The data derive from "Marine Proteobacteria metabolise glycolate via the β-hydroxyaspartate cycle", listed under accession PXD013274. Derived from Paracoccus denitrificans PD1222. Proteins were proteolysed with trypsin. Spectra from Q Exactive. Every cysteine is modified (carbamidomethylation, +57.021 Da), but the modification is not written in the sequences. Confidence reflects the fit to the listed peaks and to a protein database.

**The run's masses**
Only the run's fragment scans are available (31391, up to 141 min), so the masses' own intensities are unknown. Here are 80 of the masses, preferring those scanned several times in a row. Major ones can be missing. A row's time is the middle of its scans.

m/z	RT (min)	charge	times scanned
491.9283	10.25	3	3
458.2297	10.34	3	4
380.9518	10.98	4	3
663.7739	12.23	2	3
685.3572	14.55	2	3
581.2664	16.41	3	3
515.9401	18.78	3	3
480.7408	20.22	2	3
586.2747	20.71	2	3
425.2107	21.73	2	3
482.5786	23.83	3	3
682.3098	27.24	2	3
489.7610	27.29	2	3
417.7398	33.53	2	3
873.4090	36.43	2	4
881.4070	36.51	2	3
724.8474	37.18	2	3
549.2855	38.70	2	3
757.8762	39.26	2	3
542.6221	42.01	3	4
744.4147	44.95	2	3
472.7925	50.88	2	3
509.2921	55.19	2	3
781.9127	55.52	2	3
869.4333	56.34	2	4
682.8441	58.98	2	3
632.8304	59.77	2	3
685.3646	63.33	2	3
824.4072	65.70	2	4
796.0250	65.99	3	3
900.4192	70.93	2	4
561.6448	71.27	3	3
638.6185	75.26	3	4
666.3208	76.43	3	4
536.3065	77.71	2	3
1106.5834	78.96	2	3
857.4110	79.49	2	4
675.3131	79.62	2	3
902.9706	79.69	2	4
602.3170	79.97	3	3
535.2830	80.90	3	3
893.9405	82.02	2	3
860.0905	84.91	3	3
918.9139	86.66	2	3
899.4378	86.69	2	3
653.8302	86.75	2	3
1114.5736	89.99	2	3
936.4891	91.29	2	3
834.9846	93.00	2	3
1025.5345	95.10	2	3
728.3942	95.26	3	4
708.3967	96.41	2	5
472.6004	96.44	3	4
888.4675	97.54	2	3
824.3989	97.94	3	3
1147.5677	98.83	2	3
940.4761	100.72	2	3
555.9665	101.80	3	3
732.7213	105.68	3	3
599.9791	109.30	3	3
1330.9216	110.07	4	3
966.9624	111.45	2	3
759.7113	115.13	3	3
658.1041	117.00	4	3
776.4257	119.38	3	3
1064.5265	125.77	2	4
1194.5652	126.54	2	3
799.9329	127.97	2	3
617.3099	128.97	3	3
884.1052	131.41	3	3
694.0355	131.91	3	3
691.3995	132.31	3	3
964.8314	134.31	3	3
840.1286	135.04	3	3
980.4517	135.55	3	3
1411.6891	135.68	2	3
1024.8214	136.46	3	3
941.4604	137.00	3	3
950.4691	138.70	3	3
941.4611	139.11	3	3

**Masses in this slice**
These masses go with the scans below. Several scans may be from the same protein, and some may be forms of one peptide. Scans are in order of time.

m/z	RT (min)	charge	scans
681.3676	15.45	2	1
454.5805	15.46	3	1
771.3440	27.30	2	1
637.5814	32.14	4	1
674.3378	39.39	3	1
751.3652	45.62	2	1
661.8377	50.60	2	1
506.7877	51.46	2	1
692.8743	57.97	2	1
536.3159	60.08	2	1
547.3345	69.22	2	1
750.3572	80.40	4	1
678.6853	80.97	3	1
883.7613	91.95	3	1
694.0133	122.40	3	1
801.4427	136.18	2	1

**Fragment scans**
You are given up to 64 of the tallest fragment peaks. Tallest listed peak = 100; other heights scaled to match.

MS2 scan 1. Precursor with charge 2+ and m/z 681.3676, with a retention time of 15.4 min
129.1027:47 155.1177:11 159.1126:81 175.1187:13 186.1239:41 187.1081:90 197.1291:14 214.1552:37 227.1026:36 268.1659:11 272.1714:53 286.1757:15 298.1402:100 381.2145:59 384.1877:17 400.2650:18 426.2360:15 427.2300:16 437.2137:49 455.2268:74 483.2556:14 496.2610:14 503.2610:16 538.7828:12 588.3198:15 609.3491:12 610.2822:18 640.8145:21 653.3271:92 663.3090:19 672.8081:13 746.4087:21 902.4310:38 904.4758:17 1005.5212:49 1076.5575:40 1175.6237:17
Possible peptides: {"SVVATGTHLSHPR": "very strong, 99%"}
From: 5-dehydro-2-deoxygluconokinase (Pden_1676, A1B2M9)
Ion assignments: 159.11 -> a2; 175.12 -> y1; 187.11 -> b2; 268.17 -> b3-H2O; 272.17 -> y2; 286.18 -> b3; 496.26 -> y4; 503.26 -> y9²⁺; 538.78 -> y10²⁺; 588.32 -> y11²⁺; 609.35 -> y5; 746.41 -> y6; 904.48 -> y8; 1005.52 -> y9; 1076.56 -> y10; 1175.62 -> y11

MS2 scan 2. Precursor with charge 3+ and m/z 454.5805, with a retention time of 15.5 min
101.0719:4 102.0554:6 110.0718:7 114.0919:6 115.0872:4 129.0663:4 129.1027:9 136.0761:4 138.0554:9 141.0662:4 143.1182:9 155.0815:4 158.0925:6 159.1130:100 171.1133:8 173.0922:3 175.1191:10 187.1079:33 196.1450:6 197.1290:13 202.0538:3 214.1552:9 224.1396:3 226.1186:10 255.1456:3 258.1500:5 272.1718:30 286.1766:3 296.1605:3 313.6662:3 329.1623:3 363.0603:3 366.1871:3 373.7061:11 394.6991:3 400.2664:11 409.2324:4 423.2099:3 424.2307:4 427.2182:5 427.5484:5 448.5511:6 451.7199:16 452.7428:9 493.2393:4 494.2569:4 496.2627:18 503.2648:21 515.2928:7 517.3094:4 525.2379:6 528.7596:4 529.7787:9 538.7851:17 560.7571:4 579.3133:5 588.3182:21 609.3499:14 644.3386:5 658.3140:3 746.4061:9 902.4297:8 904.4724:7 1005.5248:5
Same neutral mass as scan 1, at another charge and at about the same time. The peaks in common include scan 1's y4, y5, y6, y8, y9, y9²⁺, y10²⁺ and y11²⁺.
Possible peptides: {"SVVATGTHLSHPR": "very strong, 99%"}
From: 5-dehydro-2-deoxygluconokinase (Pden_1676, A1B2M9)
Ion assignments: 110.07 -> Imm-H; 143.12 -> int(VA-CO); 155.08 -> int(AT-H2O); 158.09 -> y1-NH3; 159.11 -> a2; 171.11 -> int(VA); 173.09 -> int(AT); 175.12 -> y1; 187.11 -> b2; 255.15 -> y2-NH3; 272.17 -> y2; 286.18 -> b3; 373.71 -> y6²⁺; 409.23 -> y3; 424.23 -> y7²⁺; 452.74 -> y8²⁺; 494.26 -> y9-H2O²⁺; 496.26 -> y4; 503.26 -> y9²⁺; 529.78 -> y10-H2O²⁺; 538.79 -> y10²⁺; 579.31 -> y11-H2O²⁺; 588.32 -> y11²⁺; 609.35 -> y5; 746.41 -> y6; 904.47 -> y8; 1005.52 -> y9
Likely co-fragmented peptide: QLAM(+15.99)GGGSEDKPR (3+), giving 400.27 -> y3; 515.29 -> y4; 644.34 -> y5; 902.43 -> y9

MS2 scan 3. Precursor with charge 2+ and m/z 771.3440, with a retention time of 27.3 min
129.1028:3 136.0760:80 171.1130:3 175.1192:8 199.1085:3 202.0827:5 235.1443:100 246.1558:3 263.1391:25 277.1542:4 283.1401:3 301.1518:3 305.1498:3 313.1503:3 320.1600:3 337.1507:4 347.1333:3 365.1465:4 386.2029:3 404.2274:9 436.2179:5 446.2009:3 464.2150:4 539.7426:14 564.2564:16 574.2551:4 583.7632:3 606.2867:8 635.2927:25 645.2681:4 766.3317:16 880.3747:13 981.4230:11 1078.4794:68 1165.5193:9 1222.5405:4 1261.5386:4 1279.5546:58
Possible peptides: {"YVGGSPTNMACGTAR": "very strong, 99%"}
From: 5-dehydro-2-deoxygluconokinase (Pden_1676, A1B2M9)
Ion assignments: 136.08 -> Imm-Y; 171.11 -> int(PT-CO); 175.12 -> y1; 199.11 -> int(PT); 202.08 -> int(GGS); 235.14 -> a2; 246.16 -> y2; 263.14 -> b2; 301.15 -> int(VGGS); 313.15 -> int(PTN); 320.16 -> b3; 404.23 -> y4; 436.22 -> a5; 446.20 -> b5-H2O; 464.22 -> b5; 539.74 -> y10²⁺; 564.26 -> y5; 574.26 -> y11-H2O²⁺; 635.29 -> y6; 766.33 -> y7; 880.37 -> y8; 981.42 -> y9; 1078.48 -> y10; 1165.52 -> y11; 1222.54 -> y12; 1261.54 -> y13-H2O; 1279.55 -> y13

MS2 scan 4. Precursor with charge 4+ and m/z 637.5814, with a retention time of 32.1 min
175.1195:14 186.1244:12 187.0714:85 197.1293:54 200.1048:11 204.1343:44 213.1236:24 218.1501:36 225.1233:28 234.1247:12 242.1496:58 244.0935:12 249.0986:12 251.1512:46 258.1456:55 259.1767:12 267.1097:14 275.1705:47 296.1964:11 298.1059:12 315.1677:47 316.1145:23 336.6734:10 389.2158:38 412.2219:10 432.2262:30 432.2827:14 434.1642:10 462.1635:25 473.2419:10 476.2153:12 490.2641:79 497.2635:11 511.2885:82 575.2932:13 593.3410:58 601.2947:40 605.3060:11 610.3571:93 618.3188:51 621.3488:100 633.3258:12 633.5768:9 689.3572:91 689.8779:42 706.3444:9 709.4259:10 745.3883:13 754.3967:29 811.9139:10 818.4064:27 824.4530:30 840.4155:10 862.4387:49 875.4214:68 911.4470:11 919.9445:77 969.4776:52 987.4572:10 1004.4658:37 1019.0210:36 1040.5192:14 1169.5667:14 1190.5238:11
Possible peptides: {"KGEPVVVDTDEHPRPGTTAETLAK": "very strong, 99%"}
From: Beta-ketoadipyl-CoA thiolase (Pden_4811, A1BBH8)
Ion assignments: 186.12 -> b2; 187.07 -> int(GE); 197.13 -> int(PV); 218.15 -> y2; 249.10 -> int(EH-H2O); 267.11 -> int(EH); 296.20 -> int(PVV); 315.17 -> b3; 412.22 -> b4; 432.28 -> y4; 511.29 -> b5; 575.29 -> y16³⁺; 610.36 -> b6; 621.35 -> y12²⁺; 633.33 -> precursor-NH3⁴⁺; 633.58 -> precursor-NH3⁴⁺+i; 689.88 -> y13²⁺; 709.43 -> b7; 745.39 -> y14-H2O²⁺; 754.40 -> y14²⁺; 811.91 -> y15²⁺; 824.45 -> b8; 862.44 -> y16²⁺; 911.45 -> y17-NH3²⁺; 919.94 -> y17²⁺; 969.48 -> y18²⁺; 1019.02 -> y19²⁺; 1040.52 -> b10; 1169.57 -> b11

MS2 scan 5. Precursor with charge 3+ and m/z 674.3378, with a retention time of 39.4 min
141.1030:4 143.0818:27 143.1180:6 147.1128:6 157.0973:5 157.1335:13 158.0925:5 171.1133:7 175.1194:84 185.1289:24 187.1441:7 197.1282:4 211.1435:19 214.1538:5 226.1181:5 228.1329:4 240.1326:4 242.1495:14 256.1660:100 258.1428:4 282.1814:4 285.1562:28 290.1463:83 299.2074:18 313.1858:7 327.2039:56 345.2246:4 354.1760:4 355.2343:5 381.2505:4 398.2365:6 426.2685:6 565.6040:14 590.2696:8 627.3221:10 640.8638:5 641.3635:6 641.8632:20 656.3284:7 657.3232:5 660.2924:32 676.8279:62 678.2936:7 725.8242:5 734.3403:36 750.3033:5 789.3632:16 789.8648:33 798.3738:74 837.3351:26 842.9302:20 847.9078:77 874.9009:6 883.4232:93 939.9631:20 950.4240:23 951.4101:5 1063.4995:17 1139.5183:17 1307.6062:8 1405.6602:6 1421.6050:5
Possible peptides: {"AALAVQDGRPGHGILCDDR": "very strong, 99%"}
From: 5-dehydro-2-deoxygluconokinase (Pden_1676, A1B2M9)
Ion assignments: 143.08 -> b2; 143.12 -> int(AV-CO); 157.13 -> int(AL-CO); 158.09 -> y1-NH3; 171.11 -> int(AV); 175.12 -> y1; 185.13 -> int(AL); 228.13 -> int(VQ); 256.17 -> b3; 290.15 -> y2; 299.21 -> a4; 327.20 -> b4; 355.23 -> int(ALAV); 426.27 -> b5; 676.83 -> y12²⁺; 678.29 -> y5; 725.82 -> y13-NH3²⁺; 734.34 -> y13²⁺; 789.36 -> y14-H2O²⁺; 789.86 -> y14-NH3²⁺; 798.37 -> y14²⁺; 847.91 -> y15²⁺; 874.90 -> y16-NH3²⁺; 883.42 -> y16²⁺; 939.96 -> y17²⁺; 1139.52 -> y10

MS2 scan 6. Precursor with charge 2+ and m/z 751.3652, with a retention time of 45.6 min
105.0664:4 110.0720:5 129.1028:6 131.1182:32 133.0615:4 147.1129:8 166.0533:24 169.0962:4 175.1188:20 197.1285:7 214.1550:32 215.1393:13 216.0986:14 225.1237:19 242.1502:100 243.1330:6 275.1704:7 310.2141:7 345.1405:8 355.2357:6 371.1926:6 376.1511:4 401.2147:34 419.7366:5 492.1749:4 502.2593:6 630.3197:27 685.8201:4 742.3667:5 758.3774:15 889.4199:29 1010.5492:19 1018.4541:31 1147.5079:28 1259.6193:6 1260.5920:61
Possible peptides: {"IQLEEMQGATPER": "strong, 90%"}
From: 5-dehydro-2-deoxygluconokinase (Pden_1676, A1B2M9)
Ion assignments: 175.12 -> y1; 214.16 -> a2; 215.14 -> int(LE-CO); 225.12 -> b2-NH3; 242.15 -> b2; 243.13 -> int(LE); 355.24 -> b3; 371.19 -> int(QLE); 401.21 -> y3; 502.26 -> y4; 630.32 -> y6; 685.82 -> y12-H2O²⁺; 742.37 -> precursor-H2O²⁺; 758.38 -> y7; 889.42 -> y8; 1018.45 -> y9; 1147.51 -> y10; 1260.59 -> y11

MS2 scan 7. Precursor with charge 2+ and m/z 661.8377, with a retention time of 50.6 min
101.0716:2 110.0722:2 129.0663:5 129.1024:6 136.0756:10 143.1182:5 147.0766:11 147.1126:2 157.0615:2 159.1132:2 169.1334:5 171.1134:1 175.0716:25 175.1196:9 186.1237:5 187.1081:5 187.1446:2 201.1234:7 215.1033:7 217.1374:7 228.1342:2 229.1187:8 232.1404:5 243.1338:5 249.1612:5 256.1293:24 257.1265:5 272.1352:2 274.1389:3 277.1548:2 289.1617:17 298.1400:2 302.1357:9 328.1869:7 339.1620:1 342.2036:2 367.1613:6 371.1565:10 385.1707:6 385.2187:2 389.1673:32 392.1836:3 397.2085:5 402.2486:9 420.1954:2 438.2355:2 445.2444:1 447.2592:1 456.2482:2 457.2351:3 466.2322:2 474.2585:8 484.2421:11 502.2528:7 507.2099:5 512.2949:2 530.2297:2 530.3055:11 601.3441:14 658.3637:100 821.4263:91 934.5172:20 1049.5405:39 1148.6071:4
Possible peptides: {"SSVDLYGAQIGGR": "very strong, 99%"}
From: 5-dehydro-2-deoxygluconokinase (Pden_1676, A1B2M9)
Ion assignments: 101.07 -> Imm-Q; 129.07 -> int(GA); 136.08 -> Imm-Y; 143.12 -> int(IG-CO); 147.08 -> a2; 157.06 -> b2-H2O; 159.11 -> int(SV-CO); 171.11 -> int(IG); 175.07 -> b2; 175.12 -> y1; 187.11 -> int(SV); 201.12 -> int(DL-CO); 215.10 -> int(VD); 228.13 -> int(IGG); 229.12 -> int(DL); 232.14 -> y2; 249.16 -> int(LY-CO); 256.13 -> b3-H2O; 257.13 -> int(GAQ); 272.14 -> y3-NH3; 274.14 -> b3; 277.15 -> int(LY); 289.16 -> y3; 302.14 -> int(SVD); 328.19 -> int(VDL); 371.16 -> b4-H2O; 385.22 -> y4-NH3; 389.17 -> b4; 392.18 -> int(DLY); 402.25 -> y4; 474.26 -> a5; 484.24 -> b5-H2O; 502.25 -> b5; 530.31 -> y5; 601.34 -> y6; 658.36 -> y7; 821.43 -> y8; 934.52 -> y9; 1049.54 -> y10; 1148.61 -> y11

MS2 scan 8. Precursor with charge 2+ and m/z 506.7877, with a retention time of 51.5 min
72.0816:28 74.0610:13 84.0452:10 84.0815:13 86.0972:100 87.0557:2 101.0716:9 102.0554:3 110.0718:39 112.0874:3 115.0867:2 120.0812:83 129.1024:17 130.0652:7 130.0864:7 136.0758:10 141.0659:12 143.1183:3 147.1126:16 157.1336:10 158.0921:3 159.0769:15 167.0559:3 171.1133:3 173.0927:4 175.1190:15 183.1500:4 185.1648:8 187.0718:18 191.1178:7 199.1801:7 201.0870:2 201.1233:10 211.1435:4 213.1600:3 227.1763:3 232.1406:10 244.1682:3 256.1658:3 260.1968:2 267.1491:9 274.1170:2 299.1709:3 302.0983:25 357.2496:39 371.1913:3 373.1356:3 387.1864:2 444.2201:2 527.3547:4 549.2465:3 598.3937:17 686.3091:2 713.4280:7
Possible peptides: {"ADDLAAVPLK": "very strong, 99%"}
From: Beta-ketoadipyl-CoA thiolase (Pden_4811, A1BBH8)
Ion assignments: 72.08 -> Imm-V; 84.08 -> Imm-K-NH3; 86.10 -> Imm-L/I; 129.10 -> y1-H2O; 130.09 -> y1-NH3; 143.12 -> int(AV-CO); 147.11 -> y1; 159.08 -> a2; 171.11 -> int(AV); 183.15 -> int(PL-CO); 187.07 -> b2; 211.14 -> int(PL); 256.17 -> int(LAA); 260.20 -> y2; 302.10 -> b3; 357.25 -> y3; 371.19 -> int(DLAA); 527.35 -> y5; 598.39 -> y6

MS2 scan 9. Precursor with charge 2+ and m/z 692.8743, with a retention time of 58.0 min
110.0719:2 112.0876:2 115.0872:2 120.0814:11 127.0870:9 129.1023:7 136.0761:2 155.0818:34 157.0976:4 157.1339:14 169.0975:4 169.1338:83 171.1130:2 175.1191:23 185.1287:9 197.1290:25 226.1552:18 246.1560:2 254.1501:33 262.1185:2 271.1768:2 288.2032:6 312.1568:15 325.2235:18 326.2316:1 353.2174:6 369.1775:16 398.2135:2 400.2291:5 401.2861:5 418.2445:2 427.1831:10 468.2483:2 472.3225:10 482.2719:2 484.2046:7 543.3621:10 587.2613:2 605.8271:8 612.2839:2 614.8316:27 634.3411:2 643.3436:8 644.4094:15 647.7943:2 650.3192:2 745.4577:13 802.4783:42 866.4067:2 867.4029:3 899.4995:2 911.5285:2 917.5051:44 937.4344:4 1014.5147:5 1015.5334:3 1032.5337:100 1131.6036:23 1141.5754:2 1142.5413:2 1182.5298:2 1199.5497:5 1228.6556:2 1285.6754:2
Possible peptides: {"VGPVDDGTTAALIR": "very strong, 99%"}
From: 5-dehydro-2-deoxygluconokinase (Pden_1676, A1B2M9)
Ion assignments: 112.09 -> Imm-R-NH3; 127.09 -> int(GP-CO); 129.10 -> a2; 155.08 -> int(GP); 157.10 -> b2; 157.13 -> int(AL-CO); 169.13 -> int(PV-CO); 175.12 -> y1; 185.13 -> int(AL); 197.13 -> int(PV); 226.16 -> a3; 254.15 -> b3; 271.18 -> y2-NH3; 288.20 -> y2; 312.16 -> int(PVD); 325.22 -> a4; 353.22 -> b4; 369.18 -> int(GPVD); 401.29 -> y3; 427.18 -> int(PVDD); 468.25 -> b5; 472.32 -> y4; 484.20 -> int(PVDDG); 543.36 -> y5; 605.83 -> y12-H2O²⁺; 614.83 -> y12²⁺; 634.34 -> y13-H2O²⁺; 643.34 -> y13²⁺; 644.41 -> y6; 745.46 -> y7; 802.48 -> y8; 899.50 -> y9-H2O; 917.51 -> y9; 1014.51 -> y10-H2O; 1032.53 -> y10; 1131.60 -> y11; 1228.66 -> y12; 1285.68 -> y13

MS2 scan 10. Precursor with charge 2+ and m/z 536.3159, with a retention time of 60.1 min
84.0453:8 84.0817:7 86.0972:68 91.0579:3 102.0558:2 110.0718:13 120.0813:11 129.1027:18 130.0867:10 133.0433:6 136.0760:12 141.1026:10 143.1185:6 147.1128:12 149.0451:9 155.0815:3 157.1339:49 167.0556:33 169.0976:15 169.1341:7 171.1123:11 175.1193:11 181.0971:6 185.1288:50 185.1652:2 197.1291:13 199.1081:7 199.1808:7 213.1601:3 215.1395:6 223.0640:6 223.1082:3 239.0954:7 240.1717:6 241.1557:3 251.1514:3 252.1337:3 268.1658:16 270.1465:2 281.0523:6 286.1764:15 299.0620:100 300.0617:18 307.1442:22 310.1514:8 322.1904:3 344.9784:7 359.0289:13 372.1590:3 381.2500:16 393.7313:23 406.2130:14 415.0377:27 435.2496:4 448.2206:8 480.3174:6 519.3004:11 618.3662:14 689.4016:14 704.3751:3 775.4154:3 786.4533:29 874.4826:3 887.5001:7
Possible peptides: {"ALTPAVLVCK": "very strong, 99%"}
From: 5-dehydro-2-deoxygluconokinase (Pden_1676, A1B2M9)
Ion assignments: 84.08 -> Imm-K-NH3; 86.10 -> Imm-L/I; 129.10 -> y1-H2O; 130.09 -> y1-NH3; 133.04 -> Imm-C(cam); 141.10 -> int(PA-CO); 143.12 -> int(AV-CO); 147.11 -> y1; 157.13 -> a2; 169.10 -> int(PA); 171.11 -> int(AV); 181.10 -> int(TP-H2O); 185.13 -> b2; 185.17 -> int(VL-CO); 197.13 -> int(LT-H2O); 199.11 -> int(TP); 213.16 -> int(VL); 215.14 -> int(LT); 252.13 -> int(TPA-H2O); 268.17 -> b3-H2O; 270.15 -> int(TPA); 286.18 -> b3; 307.14 -> y2; 381.25 -> int(PAVL); 393.73 -> y7²⁺; 406.21 -> y3; 435.25 -> y8-H2O²⁺; 480.32 -> int(PAVLV); 519.30 -> y4; 618.37 -> y5; 689.40 -> y6; 786.45 -> y7; 887.50 -> y8

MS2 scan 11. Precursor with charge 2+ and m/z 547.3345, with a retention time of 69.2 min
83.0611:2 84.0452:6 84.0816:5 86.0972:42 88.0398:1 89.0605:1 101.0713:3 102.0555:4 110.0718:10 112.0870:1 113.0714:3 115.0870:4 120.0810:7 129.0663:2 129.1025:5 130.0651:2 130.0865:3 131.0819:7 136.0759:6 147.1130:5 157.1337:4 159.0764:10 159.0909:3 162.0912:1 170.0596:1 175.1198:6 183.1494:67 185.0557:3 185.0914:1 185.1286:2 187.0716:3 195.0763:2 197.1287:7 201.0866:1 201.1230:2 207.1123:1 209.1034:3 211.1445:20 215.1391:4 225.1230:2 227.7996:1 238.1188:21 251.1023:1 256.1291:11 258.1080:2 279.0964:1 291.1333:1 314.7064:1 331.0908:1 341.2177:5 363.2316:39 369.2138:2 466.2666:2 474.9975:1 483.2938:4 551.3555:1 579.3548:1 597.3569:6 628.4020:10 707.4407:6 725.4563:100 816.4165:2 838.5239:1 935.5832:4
Possible peptides: {"ASPIPPLGTLK": "very strong, 99%"}
From: Lipoprotein (Pden_0923, A1B0J0)
Ion assignments: 84.08 -> Imm-K-NH3; 86.10 -> Imm-L/I; 129.10 -> y1-H2O; 130.09 -> y1-NH3; 131.08 -> a2; 147.11 -> y1; 159.08 -> b2; 183.15 -> int(PI-CO); 185.09 -> int(SP); 197.13 -> int(TL-H2O); 211.14 -> int(PI); 215.14 -> int(TL); 238.12 -> b3-H2O; 256.13 -> b3; 314.71 -> y6²⁺; 341.22 -> a4; 363.23 -> y7²⁺; 369.21 -> b4; 466.27 -> b5; 628.40 -> y6; 707.44 -> y7-H2O; 725.46 -> y7

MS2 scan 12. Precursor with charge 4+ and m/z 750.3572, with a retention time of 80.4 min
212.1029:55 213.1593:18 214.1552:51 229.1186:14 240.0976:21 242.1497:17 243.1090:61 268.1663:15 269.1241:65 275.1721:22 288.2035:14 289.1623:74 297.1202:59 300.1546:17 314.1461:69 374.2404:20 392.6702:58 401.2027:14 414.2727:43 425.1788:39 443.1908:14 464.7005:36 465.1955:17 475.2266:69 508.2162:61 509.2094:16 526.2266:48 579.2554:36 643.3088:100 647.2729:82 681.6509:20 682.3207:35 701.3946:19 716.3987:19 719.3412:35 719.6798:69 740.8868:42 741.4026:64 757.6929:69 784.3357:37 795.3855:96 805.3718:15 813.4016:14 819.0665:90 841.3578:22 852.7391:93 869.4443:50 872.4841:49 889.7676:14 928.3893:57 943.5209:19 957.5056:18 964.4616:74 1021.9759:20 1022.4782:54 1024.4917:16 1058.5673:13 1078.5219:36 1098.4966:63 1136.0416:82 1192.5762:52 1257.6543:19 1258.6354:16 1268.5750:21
Possible peptides: {"EAGGQTALDIDYRPNLWGLSGHGDGENR": "very strong, 99%"}
From: 5-dehydro-2-deoxygluconokinase (Pden_1676, A1B2M9)
Ion assignments: 212.10 -> int(PN); 229.12 -> int(LD); 240.10 -> b3-H2O; 243.11 -> int(GGQ); 289.16 -> y2; 297.12 -> b4-H2O; 300.15 -> int(ALD); 314.15 -> int(AGGQ); 392.67 -> y7²⁺; 401.20 -> int(TALD); 425.18 -> b5-H2O; 443.19 -> b5; 464.70 -> y9²⁺; 475.23 -> y4; 526.23 -> b6-H2O; 643.31 -> y17³⁺; 647.27 -> y6; 681.65 -> y18³⁺; 719.34 -> y19³⁺; 719.68 -> y19³⁺+i; 757.69 -> y20³⁺; 784.34 -> y7; 795.39 -> y21³⁺; 819.07 -> y22³⁺; 841.36 -> y8; 852.74 -> y23³⁺; 928.39 -> y9; 964.46 -> y17²⁺; 1021.98 -> y18²⁺; 1078.52 -> y19²⁺; 1098.50 -> y11; 1136.04 -> y20²⁺; 1192.58 -> y21²⁺

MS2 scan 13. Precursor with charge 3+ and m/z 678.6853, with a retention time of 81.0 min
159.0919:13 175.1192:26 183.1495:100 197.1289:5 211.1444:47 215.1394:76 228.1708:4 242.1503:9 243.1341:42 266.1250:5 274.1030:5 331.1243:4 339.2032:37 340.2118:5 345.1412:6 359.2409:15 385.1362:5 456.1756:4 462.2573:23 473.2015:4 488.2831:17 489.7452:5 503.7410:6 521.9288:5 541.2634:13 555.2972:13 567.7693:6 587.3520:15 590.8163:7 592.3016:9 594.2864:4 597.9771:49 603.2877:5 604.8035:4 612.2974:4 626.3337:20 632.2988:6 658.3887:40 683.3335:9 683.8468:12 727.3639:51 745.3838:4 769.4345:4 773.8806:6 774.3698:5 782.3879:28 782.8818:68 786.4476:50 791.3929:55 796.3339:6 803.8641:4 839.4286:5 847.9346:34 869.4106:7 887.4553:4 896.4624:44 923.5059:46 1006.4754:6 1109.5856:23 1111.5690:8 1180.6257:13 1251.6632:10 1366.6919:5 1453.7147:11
Possible peptides: {"LEPLQSDAAWHQAVEAIR": "very strong, 99%"}
From: 5-dehydro-2-deoxygluconokinase (Pden_1676, A1B2M9)
Ion assignments: 159.09 -> Imm-W; 175.12 -> y1; 183.15 -> int(PL-CO); 211.14 -> int(PL); 215.14 -> a2; 242.15 -> int(LQ); 243.13 -> b2; 266.13 -> int(HQ); 274.10 -> int(SDA); 331.12 -> int(QSD); 339.20 -> int(PLQ); 345.14 -> int(SDAA); 359.24 -> y3; 462.26 -> y8²⁺; 488.28 -> y4; 541.26 -> int(PLQSD); 555.30 -> y9²⁺; 587.35 -> y5; 590.82 -> y10²⁺; 597.98 -> y16³⁺; 612.30 -> int(PLQSDA); 626.33 -> y11²⁺; 658.39 -> y6; 683.85 -> y12²⁺; 727.36 -> y13²⁺; 773.88 -> b14²⁺; 782.39 -> y14-H2O²⁺; 782.88 -> y14-NH3²⁺; 786.45 -> y7; 791.39 -> y14²⁺; 839.43 -> y15-NH3²⁺; 847.93 -> y15²⁺; 887.46 -> y16-H2O²⁺; 896.46 -> y16²⁺; 923.51 -> y8; 1109.59 -> y9; 1180.63 -> y10; 1251.66 -> y11; 1366.69 -> y12; 1453.71 -> y13

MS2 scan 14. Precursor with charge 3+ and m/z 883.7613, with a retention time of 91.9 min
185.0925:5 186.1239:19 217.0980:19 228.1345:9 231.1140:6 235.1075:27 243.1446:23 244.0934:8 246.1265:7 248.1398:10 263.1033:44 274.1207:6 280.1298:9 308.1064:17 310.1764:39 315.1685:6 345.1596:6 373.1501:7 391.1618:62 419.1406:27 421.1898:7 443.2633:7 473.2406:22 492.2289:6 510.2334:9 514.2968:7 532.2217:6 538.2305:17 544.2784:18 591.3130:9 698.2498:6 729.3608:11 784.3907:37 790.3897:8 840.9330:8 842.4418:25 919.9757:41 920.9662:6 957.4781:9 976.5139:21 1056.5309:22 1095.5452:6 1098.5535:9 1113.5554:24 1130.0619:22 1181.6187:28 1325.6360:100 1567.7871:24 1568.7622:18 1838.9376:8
Possible peptides: {"FDQFCIASIGGKPDGVDLANAYYK": "very strong, 99%"}
From: Lipoprotein (Pden_0923, A1B0J0)
Ion assignments: 186.12 -> int(GK); 228.13 -> int(IGG); 235.11 -> a2; 243.14 -> int(GGK); 244.09 -> int(DQ); 246.13 -> int(CI-CO); 263.10 -> b2; 274.12 -> int(CI); 308.11 -> int(FC); 310.18 -> y2; 315.17 -> int(SIGG); 345.16 -> int(CIA); 373.15 -> b3-H2O; 391.16 -> b3; 421.19 -> int(FCI); 473.24 -> y3; 492.23 -> int(FCIA); 510.23 -> a4; 538.23 -> b4; 544.28 -> y4; 729.36 -> y6; 784.39 -> y15²⁺; 840.93 -> y16²⁺; 842.44 -> y7; 919.98 -> y18²⁺; 957.48 -> y8; 976.51 -> y19²⁺; 1056.53 -> y9; 1095.55 -> y10-H2O; 1113.56 -> y10; 1130.06 -> y21²⁺; 1325.64 -> y12; 1567.79 -> y15; 1838.94 -> y18

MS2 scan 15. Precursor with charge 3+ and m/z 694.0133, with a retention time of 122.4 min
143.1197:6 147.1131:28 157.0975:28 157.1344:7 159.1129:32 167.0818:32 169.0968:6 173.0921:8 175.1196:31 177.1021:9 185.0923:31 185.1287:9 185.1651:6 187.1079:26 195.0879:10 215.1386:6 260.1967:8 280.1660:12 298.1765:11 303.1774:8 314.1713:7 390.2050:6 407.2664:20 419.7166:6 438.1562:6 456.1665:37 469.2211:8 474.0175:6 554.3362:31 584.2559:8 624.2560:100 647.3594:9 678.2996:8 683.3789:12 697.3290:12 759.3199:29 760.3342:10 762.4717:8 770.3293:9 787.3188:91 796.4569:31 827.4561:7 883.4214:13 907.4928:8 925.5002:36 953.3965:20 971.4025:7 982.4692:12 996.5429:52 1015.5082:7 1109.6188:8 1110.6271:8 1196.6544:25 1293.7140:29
Possible peptides: {"HGCTPAYPSLAELEFFLK": "very strong, 99%"}
From: 5-dehydro-2-deoxygluconokinase (Pden_1676, A1B2M9)
Ion assignments: 147.11 -> y1; 157.10 -> int(PS-CO); 157.13 -> int(LA-CO); 167.08 -> int(PS-H2O); 169.10 -> int(PA); 185.09 -> int(PS); 185.13 -> int(LA); 195.09 -> b2; 260.20 -> y2; 280.17 -> int(PSL-H2O); 298.18 -> int(PSL); 314.17 -> int(LAE); 390.21 -> int(LEF); 407.27 -> y3; 438.16 -> b4-H2O; 456.17 -> b4; 554.34 -> y4; 624.26 -> b6; 647.36 -> y11²⁺; 683.38 -> y5; 759.32 -> a7; 787.32 -> b7; 796.46 -> y6; 907.49 -> y7-H2O; 925.50 -> y7; 953.40 -> b9-H2O; 971.40 -> b9; 996.54 -> y8; 1109.62 -> y9; 1110.63 -> y9+i; 1196.65 -> y10; 1293.71 -> y11

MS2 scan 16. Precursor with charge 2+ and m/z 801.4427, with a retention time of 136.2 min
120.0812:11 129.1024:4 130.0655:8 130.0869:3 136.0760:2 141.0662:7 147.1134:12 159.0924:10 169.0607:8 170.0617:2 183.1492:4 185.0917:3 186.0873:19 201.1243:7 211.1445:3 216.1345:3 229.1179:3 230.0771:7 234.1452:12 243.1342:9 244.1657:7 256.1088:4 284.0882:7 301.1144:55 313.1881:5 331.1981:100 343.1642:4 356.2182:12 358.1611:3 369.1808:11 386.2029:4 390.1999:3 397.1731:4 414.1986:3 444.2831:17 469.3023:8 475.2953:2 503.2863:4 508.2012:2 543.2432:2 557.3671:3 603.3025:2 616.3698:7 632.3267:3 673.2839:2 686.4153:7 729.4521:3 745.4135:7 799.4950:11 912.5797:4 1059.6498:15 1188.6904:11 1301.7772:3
Possible peptides: {"ANDLEFLLEIIPSK": "very strong, 99%"}
From: 5-dehydro-2-deoxygluconokinase (Pden_1676, A1B2M9)
Ion assignments: 120.08 -> Imm-F; 129.10 -> y1-H2O; 130.09 -> y1-NH3; 147.11 -> y1; 169.06 -> b2-NH3; 170.06 -> b2-NH3+i; 183.15 -> int(IP-CO); 185.09 -> int(PS); 186.09 -> b2; 201.12 -> int(DL-CO); 211.14 -> int(IP); 216.13 -> y2-H2O; 229.12 -> int(DL); 230.08 -> int(ND); 234.15 -> y2; 243.13 -> int(LE); 284.09 -> b3-NH3; 301.11 -> b3; 313.19 -> y3-H2O; 331.20 -> y3; 343.16 -> int(NDL); 356.22 -> int(LLE); 358.16 -> int(DLE); 386.20 -> a4; 397.17 -> b4-NH3; 414.20 -> b4; 444.28 -> y4; 469.30 -> int(LLEI); 503.29 -> int(LEFL); 543.24 -> b5; 557.37 -> y5; 673.28 -> b6-NH3; 686.42 -> y6; 799.50 -> y7; 912.58 -> y8; 1059.65 -> y9; 1188.69 -> y10; 1301.78 -> y11

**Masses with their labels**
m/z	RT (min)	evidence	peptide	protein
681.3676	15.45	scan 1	SVVATGTHLSHPR	5-dehydro-2-deoxygluconokinase (A1B2M9)
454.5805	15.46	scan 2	SVVATGTHLSHPR	5-dehydro-2-deoxygluconokinase (A1B2M9)
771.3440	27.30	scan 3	YVGGSPTNMACGTAR	5-dehydro-2-deoxygluconokinase (A1B2M9)
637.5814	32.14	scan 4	KGEPVVVDTDEHPRPGTTAETLAK	Beta-ketoadipyl-CoA thiolase (A1BBH8)
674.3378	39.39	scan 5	AALAVQDGRPGHGILCDDR	5-dehydro-2-deoxygluconokinase (A1B2M9)
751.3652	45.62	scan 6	IQLEEMQGATPER	5-dehydro-2-deoxygluconokinase (A1B2M9)
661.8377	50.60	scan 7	SSVDLYGAQIGGR	5-dehydro-2-deoxygluconokinase (A1B2M9)
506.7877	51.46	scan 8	ADDLAAVPLK	Beta-ketoadipyl-CoA thiolase (A1BBH8)
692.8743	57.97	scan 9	VGPVDDGTTAALIR	5-dehydro-2-deoxygluconokinase (A1B2M9)
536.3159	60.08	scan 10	ALTPAVLVCK	5-dehydro-2-deoxygluconokinase (A1B2M9)
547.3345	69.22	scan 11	ASPIPPLGTLK	Lipoprotein (A1B0J0)
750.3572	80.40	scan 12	EAGGQTALDIDYRPNLWGLSGHGDGENR	5-dehydro-2-deoxygluconokinase (A1B2M9)
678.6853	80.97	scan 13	LEPLQSDAAWHQAVEAIR	5-dehydro-2-deoxygluconokinase (A1B2M9)
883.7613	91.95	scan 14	FDQFCIASIGGKPDGVDLANAYYK	Lipoprotein (A1B0J0)
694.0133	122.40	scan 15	HGCTPAYPSLAELEFFLK	5-dehydro-2-deoxygluconokinase (A1B2M9)
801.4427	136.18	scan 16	ANDLEFLLEIIPSK	5-dehydro-2-deoxygluconokinase (A1B2M9)

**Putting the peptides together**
- Scans 1, 2, 3, 5, 6, 7, 9, 10, 12, 13, 15 and 16: 11 peptides of 5-dehydro-2-deoxygluconokinase (Pden_1676, A1B2M9). These scans cover residues 13-25, 35-49, 133-145, 159-186, 232-241, 312-329, 368-380, 391-409, 490-517 and 531-548 of its 635 residues.
- Scans 4 and 8: 2 peptides of Beta-ketoadipyl-CoA thiolase (Pden_4811, A1BBH8). These scans cover residues 26-35 and 214-237 of its 401 residues.
- Scans 11 and 14: 2 peptides of Lipoprotein (Pden_0923, A1B0J0). These scans cover residues 46-80 of its 166 residues.